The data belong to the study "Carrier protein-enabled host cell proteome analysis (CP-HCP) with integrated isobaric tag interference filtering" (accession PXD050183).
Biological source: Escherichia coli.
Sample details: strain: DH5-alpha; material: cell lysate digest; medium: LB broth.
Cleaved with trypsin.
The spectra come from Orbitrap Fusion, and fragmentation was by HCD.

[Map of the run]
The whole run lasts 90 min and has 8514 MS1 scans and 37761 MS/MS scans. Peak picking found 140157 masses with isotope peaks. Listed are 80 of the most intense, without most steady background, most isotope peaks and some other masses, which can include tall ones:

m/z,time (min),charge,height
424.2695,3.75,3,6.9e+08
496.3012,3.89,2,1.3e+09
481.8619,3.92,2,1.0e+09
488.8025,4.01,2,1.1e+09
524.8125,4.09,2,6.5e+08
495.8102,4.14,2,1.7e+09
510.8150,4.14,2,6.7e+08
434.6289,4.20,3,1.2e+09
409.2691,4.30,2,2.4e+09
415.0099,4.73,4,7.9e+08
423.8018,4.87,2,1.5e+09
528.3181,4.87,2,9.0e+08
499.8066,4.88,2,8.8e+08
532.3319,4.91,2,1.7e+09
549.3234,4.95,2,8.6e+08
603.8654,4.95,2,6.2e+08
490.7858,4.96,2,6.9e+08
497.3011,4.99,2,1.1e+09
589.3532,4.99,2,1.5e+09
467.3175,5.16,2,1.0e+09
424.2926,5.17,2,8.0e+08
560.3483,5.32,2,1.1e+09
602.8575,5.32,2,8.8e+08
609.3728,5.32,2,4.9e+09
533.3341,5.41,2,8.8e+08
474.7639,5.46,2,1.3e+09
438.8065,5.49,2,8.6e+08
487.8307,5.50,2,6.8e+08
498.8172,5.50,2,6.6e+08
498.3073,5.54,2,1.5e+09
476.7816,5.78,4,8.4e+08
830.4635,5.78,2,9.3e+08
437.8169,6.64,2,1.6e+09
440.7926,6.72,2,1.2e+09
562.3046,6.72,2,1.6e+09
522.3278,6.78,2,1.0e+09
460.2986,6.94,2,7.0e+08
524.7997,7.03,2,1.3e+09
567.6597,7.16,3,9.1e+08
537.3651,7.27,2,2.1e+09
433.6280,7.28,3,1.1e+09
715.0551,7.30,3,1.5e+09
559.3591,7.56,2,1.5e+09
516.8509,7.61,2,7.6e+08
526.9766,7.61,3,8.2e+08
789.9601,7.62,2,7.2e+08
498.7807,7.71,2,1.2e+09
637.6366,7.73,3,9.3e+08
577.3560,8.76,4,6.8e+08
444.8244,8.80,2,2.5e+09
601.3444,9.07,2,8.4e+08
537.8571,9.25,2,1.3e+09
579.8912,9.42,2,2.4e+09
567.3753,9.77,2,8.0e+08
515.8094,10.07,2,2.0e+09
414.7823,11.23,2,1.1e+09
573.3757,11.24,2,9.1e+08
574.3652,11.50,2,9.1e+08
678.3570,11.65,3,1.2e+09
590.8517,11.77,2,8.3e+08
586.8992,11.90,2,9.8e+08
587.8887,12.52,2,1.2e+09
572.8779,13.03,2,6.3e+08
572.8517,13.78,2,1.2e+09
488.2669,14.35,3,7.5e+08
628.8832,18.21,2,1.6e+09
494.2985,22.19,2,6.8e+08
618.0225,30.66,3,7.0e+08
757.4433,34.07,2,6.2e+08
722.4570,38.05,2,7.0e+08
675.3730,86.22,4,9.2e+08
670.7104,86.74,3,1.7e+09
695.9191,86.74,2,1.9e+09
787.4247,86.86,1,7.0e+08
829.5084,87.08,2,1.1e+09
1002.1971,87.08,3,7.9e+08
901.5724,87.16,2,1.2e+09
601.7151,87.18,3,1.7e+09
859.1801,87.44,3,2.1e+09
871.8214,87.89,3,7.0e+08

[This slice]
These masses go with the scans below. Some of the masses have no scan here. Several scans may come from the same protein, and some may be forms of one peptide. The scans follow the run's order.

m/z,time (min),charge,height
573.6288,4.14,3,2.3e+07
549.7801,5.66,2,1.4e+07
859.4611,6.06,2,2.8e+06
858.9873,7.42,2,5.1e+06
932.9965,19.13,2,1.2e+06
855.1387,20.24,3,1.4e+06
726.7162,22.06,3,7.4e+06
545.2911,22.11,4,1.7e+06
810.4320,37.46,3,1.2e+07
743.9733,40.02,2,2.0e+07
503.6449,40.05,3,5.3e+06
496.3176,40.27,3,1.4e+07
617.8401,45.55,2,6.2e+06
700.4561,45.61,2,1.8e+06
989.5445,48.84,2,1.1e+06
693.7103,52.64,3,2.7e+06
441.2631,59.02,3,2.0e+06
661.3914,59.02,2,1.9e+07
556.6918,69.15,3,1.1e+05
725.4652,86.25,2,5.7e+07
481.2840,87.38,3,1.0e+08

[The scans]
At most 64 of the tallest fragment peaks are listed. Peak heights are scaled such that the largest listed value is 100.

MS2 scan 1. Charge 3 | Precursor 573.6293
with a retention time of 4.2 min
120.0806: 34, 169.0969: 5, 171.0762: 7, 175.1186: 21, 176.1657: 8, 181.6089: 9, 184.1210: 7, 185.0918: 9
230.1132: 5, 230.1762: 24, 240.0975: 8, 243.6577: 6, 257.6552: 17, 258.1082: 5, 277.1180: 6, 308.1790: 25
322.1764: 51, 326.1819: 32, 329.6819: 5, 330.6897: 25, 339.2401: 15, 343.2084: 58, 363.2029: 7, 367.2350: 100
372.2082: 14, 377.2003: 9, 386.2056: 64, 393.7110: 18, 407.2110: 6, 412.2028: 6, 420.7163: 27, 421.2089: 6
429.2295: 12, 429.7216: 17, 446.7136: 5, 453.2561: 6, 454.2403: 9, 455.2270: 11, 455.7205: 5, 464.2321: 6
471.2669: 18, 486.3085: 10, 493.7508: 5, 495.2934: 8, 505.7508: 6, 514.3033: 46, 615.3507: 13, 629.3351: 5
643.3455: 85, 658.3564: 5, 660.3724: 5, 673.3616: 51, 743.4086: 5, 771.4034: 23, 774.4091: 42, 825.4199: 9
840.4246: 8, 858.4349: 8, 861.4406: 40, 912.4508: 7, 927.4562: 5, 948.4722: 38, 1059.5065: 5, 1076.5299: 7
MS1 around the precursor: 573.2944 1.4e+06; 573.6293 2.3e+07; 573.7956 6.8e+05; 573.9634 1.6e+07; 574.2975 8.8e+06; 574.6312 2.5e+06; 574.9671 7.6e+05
Peak assignments:
mz,ion
175.1186,y(1)
343.2084,y(3)
471.2669,y(4)
673.3616,y(6)
774.4091,y(7)
861.4406,y(8)
948.4722,y(9)
1076.5299,y(10)
367.2350,b(1)
184.1210,b(1)²⁺
514.3033,b(2)
257.6552,b(2)²⁺
643.3455,b(3)
322.1764,b(3)²⁺
771.4034,b(4)
386.2056,b(4)²⁺
858.4349,b(5)
429.7216,b(5)²⁺
326.1819,y(3)-NH3
453.2561,y(4)-H2O
454.2403,y(4)-NH3
1059.5065,y(10)-NH3
377.2003,b(4)-H2O²⁺
840.4246,b(5)-H2O
420.7163,b(5)-H2O²⁺
421.2089,b(5)-NH3²⁺
927.4562,b(6)-H2O
464.2321,b(6)-H2O²⁺
339.2401,a(1)
486.3085,a(2)
615.3507,a(3)
743.4086,a(4)
169.0969,int(PA)
230.1132,int(TQ)
240.0975,int(EQ-H2O)
258.1082,int(EQ)
277.1180,int(FE)
120.0806,F immonium
Rank 1: [TMT6plex]-HFEQSSTTTQPAR
Posterior probability: 99%
Lower-ranked matches: none close
Source protein: Cytochrome bd-I ubiquinol oxidase subunit 1 (cydA, P0ABJ9)

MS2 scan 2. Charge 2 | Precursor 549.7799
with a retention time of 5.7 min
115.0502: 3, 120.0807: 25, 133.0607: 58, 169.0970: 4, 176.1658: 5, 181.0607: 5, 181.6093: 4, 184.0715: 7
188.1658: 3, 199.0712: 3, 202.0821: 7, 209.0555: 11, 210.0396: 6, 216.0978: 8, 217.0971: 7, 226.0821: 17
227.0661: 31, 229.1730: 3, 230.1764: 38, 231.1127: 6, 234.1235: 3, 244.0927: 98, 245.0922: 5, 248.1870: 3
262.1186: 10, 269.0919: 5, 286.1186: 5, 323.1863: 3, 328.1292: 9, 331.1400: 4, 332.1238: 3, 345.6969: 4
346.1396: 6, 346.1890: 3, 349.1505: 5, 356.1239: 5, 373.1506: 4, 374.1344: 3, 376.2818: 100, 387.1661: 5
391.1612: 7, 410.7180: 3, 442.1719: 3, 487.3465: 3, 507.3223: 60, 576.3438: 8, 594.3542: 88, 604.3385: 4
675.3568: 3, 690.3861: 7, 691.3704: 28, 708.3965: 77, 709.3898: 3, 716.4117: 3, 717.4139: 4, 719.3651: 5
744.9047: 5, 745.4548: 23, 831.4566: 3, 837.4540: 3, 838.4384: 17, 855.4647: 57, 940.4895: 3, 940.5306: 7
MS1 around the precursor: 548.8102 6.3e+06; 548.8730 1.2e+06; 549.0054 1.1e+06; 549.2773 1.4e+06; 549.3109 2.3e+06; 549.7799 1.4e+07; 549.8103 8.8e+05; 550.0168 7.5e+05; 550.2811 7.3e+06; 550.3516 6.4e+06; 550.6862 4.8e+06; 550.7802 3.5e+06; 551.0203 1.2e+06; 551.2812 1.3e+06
Peak assignments:
mz,ion
376.2818,y(1)
507.3223,y(2)
594.3542,y(3)
708.3965,y(4)
855.4647,y(5)
244.0927,b(2)
391.1612,b(3)
576.3438,y(3)-H2O
690.3861,y(4)-H2O
691.3704,y(4)-NH3
345.6969,y(4)-H2O²⁺
346.1890,y(4)-NH3²⁺
837.4540,y(5)-H2O
838.4384,y(5)-NH3
226.0821,b(2)-H2O
227.0661,b(2)-NH3
373.1506,b(3)-H2O
374.1344,b(3)-NH3
216.0978,a(2)
184.0715,int(NS-H2O)
202.0821,int(NS)
234.1235,int(FN-CO)
262.1186,int(FN)
331.1400,int(FNS-H2O)
349.1505,int(FNS)
120.0807,F immonium
Rank 1: DQFNSMK[TMT6plex]
Posterior probability: 98%
Lower-ranked matches: none close
Source protein: Cytochrome bd-I ubiquinol oxidase subunit 1 (cydA, P0ABJ9)

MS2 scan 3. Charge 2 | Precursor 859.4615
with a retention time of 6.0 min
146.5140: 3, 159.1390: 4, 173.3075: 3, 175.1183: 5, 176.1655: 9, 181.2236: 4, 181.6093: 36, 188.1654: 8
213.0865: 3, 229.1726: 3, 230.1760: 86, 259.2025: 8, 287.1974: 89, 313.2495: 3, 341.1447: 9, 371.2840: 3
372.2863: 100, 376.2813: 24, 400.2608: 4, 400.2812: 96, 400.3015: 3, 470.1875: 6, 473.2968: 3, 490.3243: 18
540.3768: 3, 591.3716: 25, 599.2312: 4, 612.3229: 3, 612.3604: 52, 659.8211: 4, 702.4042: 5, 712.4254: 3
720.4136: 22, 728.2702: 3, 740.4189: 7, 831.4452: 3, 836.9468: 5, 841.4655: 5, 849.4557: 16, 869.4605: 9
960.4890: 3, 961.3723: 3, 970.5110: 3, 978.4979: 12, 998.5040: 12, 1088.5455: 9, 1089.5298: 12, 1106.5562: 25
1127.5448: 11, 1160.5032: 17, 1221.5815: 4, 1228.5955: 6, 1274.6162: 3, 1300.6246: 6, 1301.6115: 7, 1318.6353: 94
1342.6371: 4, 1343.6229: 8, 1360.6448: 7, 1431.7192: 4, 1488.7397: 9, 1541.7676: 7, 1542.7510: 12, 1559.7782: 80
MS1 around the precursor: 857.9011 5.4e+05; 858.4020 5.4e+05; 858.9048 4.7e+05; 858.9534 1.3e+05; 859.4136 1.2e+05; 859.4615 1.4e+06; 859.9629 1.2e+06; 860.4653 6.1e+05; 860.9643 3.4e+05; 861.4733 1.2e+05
Peak assignments:
mz,ion
376.2813,y(1)
490.3243,y(2)
591.3716,y(3)
720.4136,y(4)
849.4557,y(5)
978.4979,y(6)
1106.5562,y(7)
1221.5815,y(8)
1318.6353,y(9)
659.8211,y(9)²⁺
1431.7192,y(10)
287.1974,b(1)
400.2812,b(2)
612.3604,b(4)
740.4189,b(5)
869.4605,b(6)
998.5040,b(7)
1127.5448,b(8)
1228.5955,b(9)
1342.6371,b(10)
473.2968,y(2)-NH3
702.4042,y(4)-H2O
831.4452,y(5)-H2O
960.4890,y(6)-H2O
1088.5455,y(7)-H2O
1089.5298,y(7)-NH3
1300.6246,y(9)-H2O
1301.6115,y(9)-NH3
372.2863,a(2)
712.4254,a(5)
841.4655,a(6)
970.5110,a(7)
213.0865,int(PD)
341.1447,int(PDQ)
470.1875,int(PDQE)
599.2312,int(PDQEE)
Rank 1: [TMT6plex]-GIPDQEEETNK[TMT6plex]
Posterior probability: 99%
Lower-ranked matches: none close
Source protein: Cytochrome bd-I ubiquinol oxidase subunit 1 (cydA, P0ABJ9)

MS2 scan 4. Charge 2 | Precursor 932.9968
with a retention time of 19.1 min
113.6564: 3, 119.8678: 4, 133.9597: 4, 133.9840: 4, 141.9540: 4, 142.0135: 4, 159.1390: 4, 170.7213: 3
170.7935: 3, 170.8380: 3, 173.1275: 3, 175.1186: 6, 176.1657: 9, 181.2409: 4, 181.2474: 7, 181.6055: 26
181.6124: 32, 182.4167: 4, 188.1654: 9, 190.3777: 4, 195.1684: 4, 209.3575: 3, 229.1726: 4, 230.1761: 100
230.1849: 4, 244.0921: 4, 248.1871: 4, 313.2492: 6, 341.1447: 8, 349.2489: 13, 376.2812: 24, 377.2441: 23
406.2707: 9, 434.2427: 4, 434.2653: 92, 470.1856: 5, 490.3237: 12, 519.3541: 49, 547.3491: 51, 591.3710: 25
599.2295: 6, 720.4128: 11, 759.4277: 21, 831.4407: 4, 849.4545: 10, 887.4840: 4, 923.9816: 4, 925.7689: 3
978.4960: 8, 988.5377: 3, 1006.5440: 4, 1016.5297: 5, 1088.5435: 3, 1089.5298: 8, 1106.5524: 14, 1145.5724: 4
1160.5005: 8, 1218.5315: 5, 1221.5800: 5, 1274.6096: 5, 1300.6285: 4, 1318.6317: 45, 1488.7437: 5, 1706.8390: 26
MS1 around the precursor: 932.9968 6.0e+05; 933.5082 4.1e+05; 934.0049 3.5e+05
Against scan 3, this peptide measures about 147.07 Da heavier. Shared peaks include scan 3's y(2), y(3), y(4), y(5), y(6), y(7), y(8) and y(9). Shifted by that mass: that scan's b(1) to 434.2653 (b(2) here), b(2) to 547.3491 (b(3) here), b(4) to 759.4277 (b(5) here), b(5) to 887.4840 (b(6) here), b(6) to 1016.5297 (b(7) here).
Peak assignments:
mz,ion
376.2812,y(1)
490.3237,y(2)
591.3710,y(3)
720.4128,y(4)
849.4545,y(5)
978.4960,y(6)
1106.5524,y(7)
1221.5800,y(8)
1318.6317,y(9)
1488.7437,y(11)
377.2441,b(1)
434.2653,b(2)
547.3491,b(3)
759.4277,b(5)
887.4840,b(6)
1016.5297,b(7)
1145.5724,b(8)
1274.6096,b(9)
831.4407,y(5)-H2O
1088.5435,y(7)-H2O
1089.5298,y(7)-NH3
1300.6285,y(9)-H2O
349.2489,a(1)
406.2707,a(2)
519.3541,a(3)
988.5377,a(7)
923.9816,prec-H2O²⁺
244.0921,int(DQ)
341.1447,int(PDQ)
599.2295,int(PDQEE)
Rank 1: [TMT6plex]-FGIPDQEEETNK[TMT6plex]
Posterior probability: 99%
Lower-ranked matches: none close
Source protein: Cytochrome bd-I ubiquinol oxidase subunit 1 (cydA, P0ABJ9)

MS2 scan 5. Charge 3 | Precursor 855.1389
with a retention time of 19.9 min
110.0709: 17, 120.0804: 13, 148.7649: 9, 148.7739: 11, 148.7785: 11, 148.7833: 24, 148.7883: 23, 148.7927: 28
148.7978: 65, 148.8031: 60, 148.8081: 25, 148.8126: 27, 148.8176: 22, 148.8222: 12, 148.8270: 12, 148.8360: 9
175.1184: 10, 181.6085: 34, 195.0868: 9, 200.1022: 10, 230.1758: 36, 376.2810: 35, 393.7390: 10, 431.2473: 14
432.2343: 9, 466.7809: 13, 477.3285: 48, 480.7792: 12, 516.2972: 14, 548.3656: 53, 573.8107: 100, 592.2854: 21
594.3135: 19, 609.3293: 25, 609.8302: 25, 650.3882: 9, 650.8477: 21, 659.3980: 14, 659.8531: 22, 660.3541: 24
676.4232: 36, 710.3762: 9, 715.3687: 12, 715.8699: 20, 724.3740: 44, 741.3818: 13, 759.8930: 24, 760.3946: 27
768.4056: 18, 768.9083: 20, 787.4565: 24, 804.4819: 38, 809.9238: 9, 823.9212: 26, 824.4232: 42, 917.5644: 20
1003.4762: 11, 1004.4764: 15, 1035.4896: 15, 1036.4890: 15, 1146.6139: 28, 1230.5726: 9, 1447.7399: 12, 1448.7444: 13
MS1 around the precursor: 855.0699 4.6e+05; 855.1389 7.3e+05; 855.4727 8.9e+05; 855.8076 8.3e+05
Peak assignments:
mz,ion
376.2810,y(1)
477.3285,y(2)
548.3656,y(3)
676.4232,y(4)
804.4819,y(5)
917.5644,y(6)
650.3882,b(3)
431.2473,b(5)²⁺
480.7792,b(6)²⁺
516.2972,b(7)²⁺
1146.6139,b(8)
573.8107,b(8)²⁺
609.3293,b(9)²⁺
659.8531,b(10)²⁺
1447.7399,b(11)
724.3740,b(11)²⁺
759.8930,b(12)²⁺
823.9212,b(13)²⁺
659.3980,y(4)-NH3
787.4565,y(5)-NH3
393.7390,y(5)-H2O²⁺
650.8477,b(10)-H2O²⁺
715.3687,b(11)-H2O²⁺
715.8699,b(11)-NH3²⁺
200.1022,int(AQ)
609.8302,b(9)²⁺ iso1
660.3541,b(10)²⁺ iso1
760.3946,b(12)²⁺ iso1
824.4232,b(13)²⁺ iso1
1448.7444,b(11) iso1
Rank 1: [TMT6plex]-RYTPNVADATEAQIQQATK[TMT6plex]
Posterior probability: 99%
Lower-ranked matches: none close
Source protein: Cytochrome bd-I ubiquinol oxidase subunit 1 (cydA, P0ABJ9)

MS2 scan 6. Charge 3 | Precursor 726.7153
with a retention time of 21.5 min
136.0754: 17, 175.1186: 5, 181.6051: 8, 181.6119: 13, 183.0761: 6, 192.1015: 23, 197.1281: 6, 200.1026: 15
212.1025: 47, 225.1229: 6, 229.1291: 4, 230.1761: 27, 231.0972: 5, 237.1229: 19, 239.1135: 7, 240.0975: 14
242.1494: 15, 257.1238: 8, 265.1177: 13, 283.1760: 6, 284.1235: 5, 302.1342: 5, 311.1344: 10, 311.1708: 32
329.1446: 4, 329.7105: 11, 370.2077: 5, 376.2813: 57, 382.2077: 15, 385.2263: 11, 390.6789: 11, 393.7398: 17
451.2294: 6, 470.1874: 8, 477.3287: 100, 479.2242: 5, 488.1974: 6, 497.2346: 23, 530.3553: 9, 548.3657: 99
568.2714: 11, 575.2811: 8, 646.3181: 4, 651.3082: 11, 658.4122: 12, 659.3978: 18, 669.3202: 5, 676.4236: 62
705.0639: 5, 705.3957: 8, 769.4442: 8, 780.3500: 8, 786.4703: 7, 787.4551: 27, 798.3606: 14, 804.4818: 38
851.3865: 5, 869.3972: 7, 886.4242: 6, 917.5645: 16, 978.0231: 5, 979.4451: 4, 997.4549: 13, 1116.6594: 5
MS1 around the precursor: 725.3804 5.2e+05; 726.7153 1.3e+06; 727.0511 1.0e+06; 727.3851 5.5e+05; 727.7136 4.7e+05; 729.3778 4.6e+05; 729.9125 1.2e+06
Against scan 5, the neutral mass is about 385.27 Da lighter. Shared peaks include that scan's y(1), y(2), y(3), y(4), y(5) and y(6). Moved by the same mass: scan 5's b(3) to 265.1177 (b(2) here).
Peak assignments:
mz,ion
376.2813,y(1)
477.3287,y(2)
548.3657,y(3)
676.4236,y(4)
804.4818,y(5)
917.5645,y(6)
1116.6594,y(8)
265.1177,b(2)
575.2811,b(5)
646.3181,b(6)
530.3553,y(3)-H2O
658.4122,y(4)-H2O
659.3978,y(4)-NH3
329.7105,y(4)-H2O²⁺
786.4703,y(5)-H2O
787.4551,y(5)-NH3
393.7398,y(5)-H2O²⁺
237.1229,a(2)
200.1026,int(AQ)
212.1025,int(PN)
229.1291,int(QQ-CO)
231.0972,int(TE)
242.1494,int(QI)
257.1238,int(QQ)
284.1235,int(ATE-H2O)
302.1342,int(ATE)
311.1344,int(EAQ-H2O)
311.1708,int(PNV)
329.1446,int(EAQ)
370.2077,int(QIQ)
382.2077,int(PNVA)
497.2346,int(PNVAD)
568.2714,int(PNVADA)
136.0754,Y immonium
Rank 1: YTPNVADATEAQIQQATK[TMT6plex]
Posterior probability: 99%
Lower-ranked matches: none close
Source protein: Cytochrome bd-I ubiquinol oxidase subunit 1 (cydA, P0ABJ9)

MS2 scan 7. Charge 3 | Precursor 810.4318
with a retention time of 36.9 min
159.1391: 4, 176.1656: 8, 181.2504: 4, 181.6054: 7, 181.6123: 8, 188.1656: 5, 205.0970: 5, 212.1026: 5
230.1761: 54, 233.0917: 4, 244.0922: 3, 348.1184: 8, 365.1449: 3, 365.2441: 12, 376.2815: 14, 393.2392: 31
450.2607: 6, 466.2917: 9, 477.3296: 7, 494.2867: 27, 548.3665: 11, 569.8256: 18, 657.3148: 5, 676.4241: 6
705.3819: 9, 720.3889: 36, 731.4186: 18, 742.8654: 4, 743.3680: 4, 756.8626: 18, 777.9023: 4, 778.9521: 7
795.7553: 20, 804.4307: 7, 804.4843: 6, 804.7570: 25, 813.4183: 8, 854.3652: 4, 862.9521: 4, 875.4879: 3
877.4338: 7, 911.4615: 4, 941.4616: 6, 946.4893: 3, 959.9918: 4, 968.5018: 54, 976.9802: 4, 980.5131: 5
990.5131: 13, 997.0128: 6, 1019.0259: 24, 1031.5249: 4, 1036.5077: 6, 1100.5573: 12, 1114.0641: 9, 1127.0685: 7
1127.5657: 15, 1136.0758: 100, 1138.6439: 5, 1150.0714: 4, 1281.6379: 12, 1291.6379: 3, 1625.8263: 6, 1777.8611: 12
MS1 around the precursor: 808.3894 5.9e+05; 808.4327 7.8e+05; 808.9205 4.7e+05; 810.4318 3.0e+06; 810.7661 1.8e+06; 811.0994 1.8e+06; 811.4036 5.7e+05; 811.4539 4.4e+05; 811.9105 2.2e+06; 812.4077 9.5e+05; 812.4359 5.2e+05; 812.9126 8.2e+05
Peak assignments: none made
Rank 1: none found

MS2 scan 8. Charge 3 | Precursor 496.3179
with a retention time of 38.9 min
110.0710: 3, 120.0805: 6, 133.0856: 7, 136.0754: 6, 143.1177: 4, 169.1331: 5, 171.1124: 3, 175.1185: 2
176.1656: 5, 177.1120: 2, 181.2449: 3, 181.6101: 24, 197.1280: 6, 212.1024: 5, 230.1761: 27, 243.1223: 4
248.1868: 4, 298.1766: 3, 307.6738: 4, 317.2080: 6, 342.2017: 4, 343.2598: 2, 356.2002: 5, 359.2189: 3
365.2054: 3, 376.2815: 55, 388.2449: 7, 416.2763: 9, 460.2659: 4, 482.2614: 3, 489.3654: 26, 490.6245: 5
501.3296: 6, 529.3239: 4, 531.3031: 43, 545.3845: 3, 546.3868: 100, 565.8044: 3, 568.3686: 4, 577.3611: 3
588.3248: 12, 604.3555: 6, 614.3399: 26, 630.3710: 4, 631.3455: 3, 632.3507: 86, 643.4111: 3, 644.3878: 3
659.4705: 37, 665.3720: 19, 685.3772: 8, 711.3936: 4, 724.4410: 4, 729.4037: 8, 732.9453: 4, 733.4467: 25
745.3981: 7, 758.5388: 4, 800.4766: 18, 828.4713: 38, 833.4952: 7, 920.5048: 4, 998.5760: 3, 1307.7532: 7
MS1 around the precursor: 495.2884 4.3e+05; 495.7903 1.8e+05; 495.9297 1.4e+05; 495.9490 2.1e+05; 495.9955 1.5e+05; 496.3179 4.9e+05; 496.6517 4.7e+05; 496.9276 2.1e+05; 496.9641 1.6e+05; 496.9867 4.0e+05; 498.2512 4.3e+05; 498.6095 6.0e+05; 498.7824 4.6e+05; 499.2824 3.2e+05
Peak assignments:
mz,ion
376.2815,y(1)
489.3654,y(2)
546.3868,y(3)
659.4705,y(4)
758.5388,y(5)
317.2080,b(1)
416.2763,b(2)
531.3031,b(3)
632.3507,b(4)
729.4037,b(5)
828.4713,b(6)
998.5760,b(8)
577.3611,y(9)-NH3²⁺
614.3399,b(4)-H2O
711.3936,b(5)-H2O
604.3555,a(4)
800.4766,a(6)
143.1177,int(IG-CO)
171.1124,int(IG)
298.1766,int(TPV)
Rank 1: [TMT6plex]-SVDTPVIGLK[TMT6plex]
Posterior probability: 99%
Lower-ranked matches: none close
Source protein: Cytochrome bd-I ubiquinol oxidase subunit 1 (cydA, P0ABJ9)

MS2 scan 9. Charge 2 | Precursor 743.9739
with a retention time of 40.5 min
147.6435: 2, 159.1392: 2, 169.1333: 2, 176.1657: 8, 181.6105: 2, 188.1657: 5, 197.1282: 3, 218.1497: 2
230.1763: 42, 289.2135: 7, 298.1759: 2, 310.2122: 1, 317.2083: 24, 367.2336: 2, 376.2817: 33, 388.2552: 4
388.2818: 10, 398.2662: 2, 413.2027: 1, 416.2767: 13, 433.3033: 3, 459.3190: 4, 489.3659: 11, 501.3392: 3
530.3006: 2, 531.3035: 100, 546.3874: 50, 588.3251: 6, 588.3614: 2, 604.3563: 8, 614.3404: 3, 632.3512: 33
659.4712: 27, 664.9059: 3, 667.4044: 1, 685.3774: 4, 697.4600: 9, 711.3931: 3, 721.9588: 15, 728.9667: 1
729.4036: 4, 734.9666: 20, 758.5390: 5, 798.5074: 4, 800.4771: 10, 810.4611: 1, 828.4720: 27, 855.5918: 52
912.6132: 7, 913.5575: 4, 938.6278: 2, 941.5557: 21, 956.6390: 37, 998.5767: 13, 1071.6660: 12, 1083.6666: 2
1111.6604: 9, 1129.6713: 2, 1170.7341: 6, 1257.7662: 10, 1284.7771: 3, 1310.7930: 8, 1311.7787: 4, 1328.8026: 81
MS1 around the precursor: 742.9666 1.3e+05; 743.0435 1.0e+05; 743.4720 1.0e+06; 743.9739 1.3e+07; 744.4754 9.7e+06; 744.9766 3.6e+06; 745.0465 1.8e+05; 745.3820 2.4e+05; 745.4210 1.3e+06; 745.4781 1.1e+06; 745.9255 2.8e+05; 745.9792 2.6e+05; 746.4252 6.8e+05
Same neutral mass as scan 8, in a different charge state, but 2 min later. The peaks in common include that scan's b(5), b(6), b(8), y(1), y(2), y(3), y(4) and y(5).
Peak assignments:
mz,ion
376.2817,y(1)
489.3659,y(2)
546.3874,y(3)
659.4712,y(4)
758.5390,y(5)
855.5918,y(6)
956.6390,y(7)
1071.6660,y(8)
1170.7341,y(9)
317.2083,b(1)
416.2767,b(2)
531.3035,b(3)
632.3512,b(4)
729.4036,b(5)
828.4720,b(6)
941.5557,b(7)
998.5767,b(8)
1111.6604,b(9)
938.6278,y(7)-H2O
398.2662,b(2)-H2O
614.3404,b(4)-H2O
711.3931,b(5)-H2O
810.4611,b(6)-H2O
289.2135,a(1)
388.2818,a(2)
604.3563,a(4)
800.4771,a(6)
913.5575,a(7)
1083.6666,a(9)
734.9666,prec-H2O²⁺
169.1333,int(PV-CO)
197.1282,int(PV)
298.1759,int(TPV)
310.2122,int(PVI)
367.2336,int(PVIG)
413.2027,int(VDTP)
Rank 1: [TMT6plex]-SVDTPVIGLK[TMT6plex]
Posterior probability: 99%
Lower-ranked matches: none close
Source protein: Cytochrome bd-I ubiquinol oxidase subunit 1 (cydA, P0ABJ9)

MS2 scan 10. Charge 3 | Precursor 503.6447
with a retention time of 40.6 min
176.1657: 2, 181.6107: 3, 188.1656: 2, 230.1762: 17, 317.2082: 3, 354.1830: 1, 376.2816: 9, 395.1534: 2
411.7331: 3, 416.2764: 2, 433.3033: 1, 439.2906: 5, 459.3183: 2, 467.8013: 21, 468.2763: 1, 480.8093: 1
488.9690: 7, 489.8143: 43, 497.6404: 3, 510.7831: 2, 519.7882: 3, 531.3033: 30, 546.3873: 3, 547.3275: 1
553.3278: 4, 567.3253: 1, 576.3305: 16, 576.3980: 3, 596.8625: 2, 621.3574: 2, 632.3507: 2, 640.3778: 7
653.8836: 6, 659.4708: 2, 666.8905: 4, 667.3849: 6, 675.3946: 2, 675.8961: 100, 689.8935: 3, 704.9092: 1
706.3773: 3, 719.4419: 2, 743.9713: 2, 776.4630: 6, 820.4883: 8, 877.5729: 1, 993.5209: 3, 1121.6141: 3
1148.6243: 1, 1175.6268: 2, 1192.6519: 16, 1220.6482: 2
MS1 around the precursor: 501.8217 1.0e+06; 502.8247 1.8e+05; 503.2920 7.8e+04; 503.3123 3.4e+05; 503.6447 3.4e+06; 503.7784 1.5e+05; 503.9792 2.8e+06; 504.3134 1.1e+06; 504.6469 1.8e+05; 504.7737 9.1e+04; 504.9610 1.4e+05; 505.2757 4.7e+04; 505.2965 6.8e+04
Peak assignments: none made
Rank 1: unassigned

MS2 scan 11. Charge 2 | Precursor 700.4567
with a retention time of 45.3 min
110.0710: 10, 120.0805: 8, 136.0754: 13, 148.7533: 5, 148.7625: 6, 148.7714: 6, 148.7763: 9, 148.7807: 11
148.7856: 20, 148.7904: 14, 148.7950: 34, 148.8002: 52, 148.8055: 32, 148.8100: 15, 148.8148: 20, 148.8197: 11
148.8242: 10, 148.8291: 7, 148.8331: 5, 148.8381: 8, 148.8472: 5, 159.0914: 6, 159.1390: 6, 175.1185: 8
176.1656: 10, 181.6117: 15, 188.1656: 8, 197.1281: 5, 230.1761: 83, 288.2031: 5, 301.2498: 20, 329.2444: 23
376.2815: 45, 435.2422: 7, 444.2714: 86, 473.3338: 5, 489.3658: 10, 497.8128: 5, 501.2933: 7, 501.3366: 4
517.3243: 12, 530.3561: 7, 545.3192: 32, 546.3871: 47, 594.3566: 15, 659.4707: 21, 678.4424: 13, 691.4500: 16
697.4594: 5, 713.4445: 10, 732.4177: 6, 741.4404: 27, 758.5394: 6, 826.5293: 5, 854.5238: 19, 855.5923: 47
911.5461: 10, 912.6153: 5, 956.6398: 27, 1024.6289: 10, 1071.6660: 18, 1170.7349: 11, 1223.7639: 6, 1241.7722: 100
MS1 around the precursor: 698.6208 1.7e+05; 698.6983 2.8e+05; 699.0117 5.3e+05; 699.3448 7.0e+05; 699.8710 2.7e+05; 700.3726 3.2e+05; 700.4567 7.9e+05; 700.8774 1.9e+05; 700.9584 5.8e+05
Relative to scan 8, the neutral mass is about 87.03 Da lighter. Shared peaks include that scan's y(1), y(2), y(3), y(4) and y(5). Shifted by that mass: scan 8's b(2) to 329.2444 (b(1) here), b(3) to 444.2714 (b(2) here), b(4) to 545.3192 (b(3) here), b(6) to 741.4404 (b(5) here), b(8) to 911.5461 (b(7) here).
Peak assignments:
mz,ion
376.2815,y(1)
489.3658,y(2)
546.3871,y(3)
659.4707,y(4)
758.5394,y(5)
855.5923,y(6)
956.6398,y(7)
1071.6660,y(8)
329.2444,b(1)
444.2714,b(2)
545.3192,b(3)
741.4404,b(5)
854.5238,b(6)
911.5461,b(7)
1024.6289,b(8)
301.2498,a(1)
517.3243,a(3)
713.4445,a(5)
826.5293,a(6)
691.4500,prec-H2O²⁺
197.1281,int(PV)
Rank 1: [TMT6plex]-VDTPVIGLK[TMT6plex]
Posterior probability: 99%
Lower-ranked matches: none close
Source protein: Cytochrome bd-I ubiquinol oxidase subunit 1 (cydA, P0ABJ9)

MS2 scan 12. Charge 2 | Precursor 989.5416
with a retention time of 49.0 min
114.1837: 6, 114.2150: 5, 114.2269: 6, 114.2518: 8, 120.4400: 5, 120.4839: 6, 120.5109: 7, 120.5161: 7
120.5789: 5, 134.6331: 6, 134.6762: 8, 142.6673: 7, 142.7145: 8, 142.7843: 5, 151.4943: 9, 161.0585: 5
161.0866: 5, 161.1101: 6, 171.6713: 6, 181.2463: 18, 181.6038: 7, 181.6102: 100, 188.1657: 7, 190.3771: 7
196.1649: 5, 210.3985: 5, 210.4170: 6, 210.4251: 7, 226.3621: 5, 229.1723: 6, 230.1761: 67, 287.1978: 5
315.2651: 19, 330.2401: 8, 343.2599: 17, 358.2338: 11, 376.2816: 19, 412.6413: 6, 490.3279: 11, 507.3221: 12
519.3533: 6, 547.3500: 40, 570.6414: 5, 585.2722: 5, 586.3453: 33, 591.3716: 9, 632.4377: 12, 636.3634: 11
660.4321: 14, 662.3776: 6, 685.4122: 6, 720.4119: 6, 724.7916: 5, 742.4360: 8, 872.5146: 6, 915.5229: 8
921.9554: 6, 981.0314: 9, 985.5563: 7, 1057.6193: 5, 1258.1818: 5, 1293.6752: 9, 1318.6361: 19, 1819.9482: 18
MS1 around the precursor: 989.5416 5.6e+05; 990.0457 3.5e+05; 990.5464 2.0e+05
Compared with scan 4, this peptide measures about 113.09 Da heavier. Shared peaks include scan 4's y(1), y(3), y(4) and y(9). Moved by the same mass: scan 4's b(1) to 490.3279 (b(2) here), b(2) to 547.3500 (b(3) here), b(3) to 660.4321 (b(4) here), b(5) to 872.5146 (b(6) here).
Peak assignments:
mz,ion
376.2816,y(1)
591.3716,y(3)
720.4119,y(4)
1318.6361,y(9)
343.2599,b(1)
490.3279,b(2)
547.3500,b(3)
660.4321,b(4)
872.5146,b(6)
315.2651,a(1)
519.3533,a(3)
632.4377,a(4)
981.0314,prec-NH3²⁺
Rank 1: [TMT6plex]-LFGIPDQEEETNK[TMT6plex]
Posterior probability: 99%
Lower-ranked matches: none close
Source protein: Cytochrome bd-I ubiquinol oxidase subunit 1 (cydA, P0ABJ9)

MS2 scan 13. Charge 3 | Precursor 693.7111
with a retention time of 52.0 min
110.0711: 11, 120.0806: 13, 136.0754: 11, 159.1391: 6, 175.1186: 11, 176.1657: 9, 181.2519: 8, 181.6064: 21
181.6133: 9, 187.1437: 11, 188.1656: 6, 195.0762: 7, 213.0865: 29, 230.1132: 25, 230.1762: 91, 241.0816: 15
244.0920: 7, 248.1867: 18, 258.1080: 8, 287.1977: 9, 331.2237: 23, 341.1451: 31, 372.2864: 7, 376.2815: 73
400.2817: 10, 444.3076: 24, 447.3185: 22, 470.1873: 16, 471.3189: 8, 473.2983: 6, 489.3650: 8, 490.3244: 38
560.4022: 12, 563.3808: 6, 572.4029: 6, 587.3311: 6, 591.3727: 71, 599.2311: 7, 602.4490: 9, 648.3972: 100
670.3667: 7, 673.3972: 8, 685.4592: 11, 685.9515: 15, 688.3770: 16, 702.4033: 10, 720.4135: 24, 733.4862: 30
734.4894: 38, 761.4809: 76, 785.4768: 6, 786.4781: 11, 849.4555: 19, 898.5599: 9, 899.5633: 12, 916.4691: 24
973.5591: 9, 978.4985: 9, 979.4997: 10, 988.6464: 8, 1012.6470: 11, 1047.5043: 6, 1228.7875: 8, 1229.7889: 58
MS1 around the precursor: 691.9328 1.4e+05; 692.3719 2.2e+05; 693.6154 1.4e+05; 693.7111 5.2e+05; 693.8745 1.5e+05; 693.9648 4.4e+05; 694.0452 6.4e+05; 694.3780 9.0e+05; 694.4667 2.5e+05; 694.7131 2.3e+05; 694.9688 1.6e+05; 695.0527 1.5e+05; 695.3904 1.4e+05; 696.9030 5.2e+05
Compared with scan 12, the neutral mass is about 101.04 Da heavier. Shared peaks include that scan's y(1) and y(4). Shifted by that mass: that scan's b(1) to 444.3076 (b(2) here), b(2) to 591.3727 (b(3) here), b(3) to 648.3972 (b(4) here), b(4) to 761.4809 (b(5) here), b(6) to 973.5591 (b(7) here).
Peak assignments:
mz,ion
376.2815,y(1)
490.3244,y(2)
720.4135,y(4)
849.4555,y(5)
978.4985,y(6)
331.2237,b(1)
444.3076,b(2)
591.3727,b(3)
648.3972,b(4)
761.4809,b(5)
973.5591,b(7)
473.2983,y(2)-NH3
702.4033,y(4)-H2O
563.3808,a(3)
733.4862,a(5)
213.0865,int(PD)
230.1132,int(QE-CO)
244.0920,int(DQ)
258.1080,int(QE)
341.1451,int(PDQ)
599.2311,int(PDQEE)
120.0806,F immonium
979.4997,y(6) iso1
Rank 1: [TMT6plex]-TLFGIPDQEEETNK[TMT6plex]
Posterior probability: 99%
Lower-ranked matches: none close
Source protein: Cytochrome bd-I ubiquinol oxidase subunit 1 (cydA, P0ABJ9)

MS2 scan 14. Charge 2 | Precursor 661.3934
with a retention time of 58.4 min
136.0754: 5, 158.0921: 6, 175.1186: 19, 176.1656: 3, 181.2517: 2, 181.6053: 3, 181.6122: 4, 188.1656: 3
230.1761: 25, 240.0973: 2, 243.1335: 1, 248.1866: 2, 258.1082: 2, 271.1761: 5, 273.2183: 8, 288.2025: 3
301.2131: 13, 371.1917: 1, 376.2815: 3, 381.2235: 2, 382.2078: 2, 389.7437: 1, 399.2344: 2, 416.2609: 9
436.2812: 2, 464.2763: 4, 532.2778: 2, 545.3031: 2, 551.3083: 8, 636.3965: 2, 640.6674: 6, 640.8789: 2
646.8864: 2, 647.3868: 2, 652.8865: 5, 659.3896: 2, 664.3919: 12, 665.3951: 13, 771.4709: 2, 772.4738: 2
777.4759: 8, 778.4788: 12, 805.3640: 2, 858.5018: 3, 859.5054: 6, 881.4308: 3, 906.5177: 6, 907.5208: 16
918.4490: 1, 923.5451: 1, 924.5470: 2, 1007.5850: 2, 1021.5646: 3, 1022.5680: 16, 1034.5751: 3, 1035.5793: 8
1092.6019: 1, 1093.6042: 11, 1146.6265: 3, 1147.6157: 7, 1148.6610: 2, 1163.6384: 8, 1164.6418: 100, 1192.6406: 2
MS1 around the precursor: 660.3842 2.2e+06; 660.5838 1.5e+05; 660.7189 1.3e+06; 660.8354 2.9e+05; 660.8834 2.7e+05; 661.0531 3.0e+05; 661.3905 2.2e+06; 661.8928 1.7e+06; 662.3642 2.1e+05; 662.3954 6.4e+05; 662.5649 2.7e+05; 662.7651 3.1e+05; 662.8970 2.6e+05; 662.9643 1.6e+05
Peak assignments:
mz,ion
175.1186,y(1)
288.2025,y(2)
416.2609,y(3)
545.3031,y(4)
771.4709,y(6)
858.5018,y(7)
1021.5646,y(8)
301.2131,b(1)
464.2763,b(2)
551.3083,b(3)
664.3919,b(4)
777.4759,b(5)
906.5177,b(6)
1034.5751,b(7)
158.0921,y(1)-NH3
271.1761,y(2)-NH3
399.2344,y(3)-NH3
436.2812,a(2)
636.3965,a(4)
652.8865,prec-NH3²⁺
371.1917,int(LEQ)
136.0754,Y immonium
Rank 1: [TMT6plex]-AYSLLEQLR
Posterior probability: 99%
Lower-ranked matches: none close
Source protein: Cytochrome bd-I ubiquinol oxidase subunit 1 (cydA, P0ABJ9)

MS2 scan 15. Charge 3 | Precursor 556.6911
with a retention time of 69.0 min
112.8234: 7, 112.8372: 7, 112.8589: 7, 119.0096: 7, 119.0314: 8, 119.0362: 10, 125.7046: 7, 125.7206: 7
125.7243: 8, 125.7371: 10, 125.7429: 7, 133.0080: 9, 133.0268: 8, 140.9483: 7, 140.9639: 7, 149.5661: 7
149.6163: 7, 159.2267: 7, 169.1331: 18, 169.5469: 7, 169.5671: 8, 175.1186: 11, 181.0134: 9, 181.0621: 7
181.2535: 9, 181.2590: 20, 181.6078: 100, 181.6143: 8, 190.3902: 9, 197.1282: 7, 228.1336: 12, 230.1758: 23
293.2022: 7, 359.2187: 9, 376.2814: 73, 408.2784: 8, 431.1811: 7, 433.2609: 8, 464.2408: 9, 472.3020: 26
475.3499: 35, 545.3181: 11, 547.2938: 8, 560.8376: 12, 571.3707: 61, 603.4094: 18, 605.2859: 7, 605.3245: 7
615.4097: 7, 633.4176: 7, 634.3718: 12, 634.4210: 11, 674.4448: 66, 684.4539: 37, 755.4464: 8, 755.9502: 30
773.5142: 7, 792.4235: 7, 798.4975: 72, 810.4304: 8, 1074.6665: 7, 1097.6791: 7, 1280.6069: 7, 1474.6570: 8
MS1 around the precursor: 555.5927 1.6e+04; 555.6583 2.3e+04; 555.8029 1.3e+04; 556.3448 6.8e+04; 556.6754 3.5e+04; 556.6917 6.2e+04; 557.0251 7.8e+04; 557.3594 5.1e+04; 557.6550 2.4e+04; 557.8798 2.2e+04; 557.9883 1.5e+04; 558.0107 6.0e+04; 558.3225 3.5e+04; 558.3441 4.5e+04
Peak assignments:
mz,ion
376.2814,y(1)
475.3499,y(2)
603.4094,y(3)
674.4448,y(4)
773.5142,y(5)
359.2187,b(1)
472.3020,b(2)
571.3707,b(3)
684.4539,b(4)
798.4975,b(5)
197.1282,int(PV)
Rank 1: [TMT6plex]-ELVLNPVAQVK[TMT6plex]
Posterior probability: 99%
Lower-ranked matches: none close
Source protein: Cytochrome bd-I ubiquinol oxidase subunit 1 (cydA, P0ABJ9)

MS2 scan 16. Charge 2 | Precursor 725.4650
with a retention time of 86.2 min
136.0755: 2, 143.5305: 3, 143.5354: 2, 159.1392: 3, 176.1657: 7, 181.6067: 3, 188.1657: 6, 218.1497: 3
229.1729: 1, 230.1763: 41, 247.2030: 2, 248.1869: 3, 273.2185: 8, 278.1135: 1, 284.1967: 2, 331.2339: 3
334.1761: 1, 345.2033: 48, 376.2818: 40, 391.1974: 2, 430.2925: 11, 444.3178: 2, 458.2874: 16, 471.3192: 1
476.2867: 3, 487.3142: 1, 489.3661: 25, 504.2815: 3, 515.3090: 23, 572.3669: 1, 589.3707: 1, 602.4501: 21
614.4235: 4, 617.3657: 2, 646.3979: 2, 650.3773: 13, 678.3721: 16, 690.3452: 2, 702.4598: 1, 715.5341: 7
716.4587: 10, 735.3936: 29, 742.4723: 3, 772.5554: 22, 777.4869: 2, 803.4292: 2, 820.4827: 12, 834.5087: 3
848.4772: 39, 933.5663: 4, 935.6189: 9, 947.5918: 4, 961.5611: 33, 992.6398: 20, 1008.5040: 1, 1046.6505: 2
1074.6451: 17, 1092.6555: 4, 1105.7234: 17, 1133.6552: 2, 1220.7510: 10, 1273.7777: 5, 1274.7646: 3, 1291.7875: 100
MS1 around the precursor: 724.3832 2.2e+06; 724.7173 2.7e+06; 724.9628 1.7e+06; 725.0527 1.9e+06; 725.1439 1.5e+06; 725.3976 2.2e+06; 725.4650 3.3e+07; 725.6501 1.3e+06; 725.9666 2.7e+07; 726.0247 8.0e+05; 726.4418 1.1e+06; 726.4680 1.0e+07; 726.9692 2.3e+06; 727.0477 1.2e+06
Peak assignments:
mz,ion
376.2818,y(1)
489.3661,y(2)
602.4501,y(3)
715.5341,y(4)
772.5554,y(5)
935.6189,y(6)
992.6398,y(7)
1105.7234,y(8)
345.2033,b(1)
458.2874,b(2)
515.3090,b(3)
678.3721,b(4)
735.3936,b(5)
848.4772,b(6)
961.5611,b(7)
1074.6451,b(8)
430.2925,a(2)
487.3142,a(3)
650.3773,a(4)
820.4827,a(6)
933.5663,a(7)
1046.6505,a(8)
716.4587,prec-H2O²⁺
278.1135,int(GYG)
284.1967,int(GLL)
334.1761,int(LGY)
136.0755,Y immonium
Rank 1: [TMT6plex]-DLGYGLLLK[TMT6plex]
Posterior probability: 99%
Lower-ranked matches: none close
Source protein: Cytochrome bd-I ubiquinol oxidase subunit 1 (cydA, P0ABJ9)

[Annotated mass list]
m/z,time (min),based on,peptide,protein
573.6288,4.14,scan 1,[TMT6plex]-HFEQSSTTTQPAR,cydA
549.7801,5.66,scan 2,DQFNSMK[TMT6plex],cydA
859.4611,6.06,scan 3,[TMT6plex]-GIPDQEEETNK[TMT6plex],cydA
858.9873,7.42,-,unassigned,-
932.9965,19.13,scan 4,[TMT6plex]-FGIPDQEEETNK[TMT6plex],cydA
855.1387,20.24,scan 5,[TMT6plex]-RYTPNVADATEAQIQQATK[TMT6plex],cydA
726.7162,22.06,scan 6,YTPNVADATEAQIQQATK[TMT6plex],cydA
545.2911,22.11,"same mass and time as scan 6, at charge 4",YTPNVADATEAQIQQATK[TMT6plex],cydA
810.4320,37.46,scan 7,unassigned,-
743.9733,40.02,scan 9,[TMT6plex]-SVDTPVIGLK[TMT6plex],cydA
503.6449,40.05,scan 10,unassigned,-
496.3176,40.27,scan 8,[TMT6plex]-SVDTPVIGLK[TMT6plex],cydA
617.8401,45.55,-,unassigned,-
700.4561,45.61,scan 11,[TMT6plex]-VDTPVIGLK[TMT6plex],cydA
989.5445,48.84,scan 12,[TMT6plex]-LFGIPDQEEETNK[TMT6plex],cydA
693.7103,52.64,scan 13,[TMT6plex]-TLFGIPDQEEETNK[TMT6plex],cydA
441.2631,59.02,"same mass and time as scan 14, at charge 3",[TMT6plex]-AYSLLEQLR,cydA
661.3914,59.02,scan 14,[TMT6plex]-AYSLLEQLR,cydA
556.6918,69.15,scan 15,[TMT6plex]-ELVLNPVAQVK[TMT6plex],cydA
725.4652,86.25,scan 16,[TMT6plex]-DLGYGLLLK[TMT6plex],cydA
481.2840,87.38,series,"likely an ethoxylated polymer, one of a series 44.026 Da apart in neutral mass",-

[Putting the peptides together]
- Scans 1, 2, 3, 4, 5, 6, 8, 9, 11, 12, 13, 14, 15 and 16: 13 peptides of Cytochrome bd-I ubiquinol oxidase subunit 1 (cydA, P0ABJ9). These scans cover residues 173-183, 270-283, 299-308, 324-332, 342-348, 350-377 and 510-522 of its 522 residues.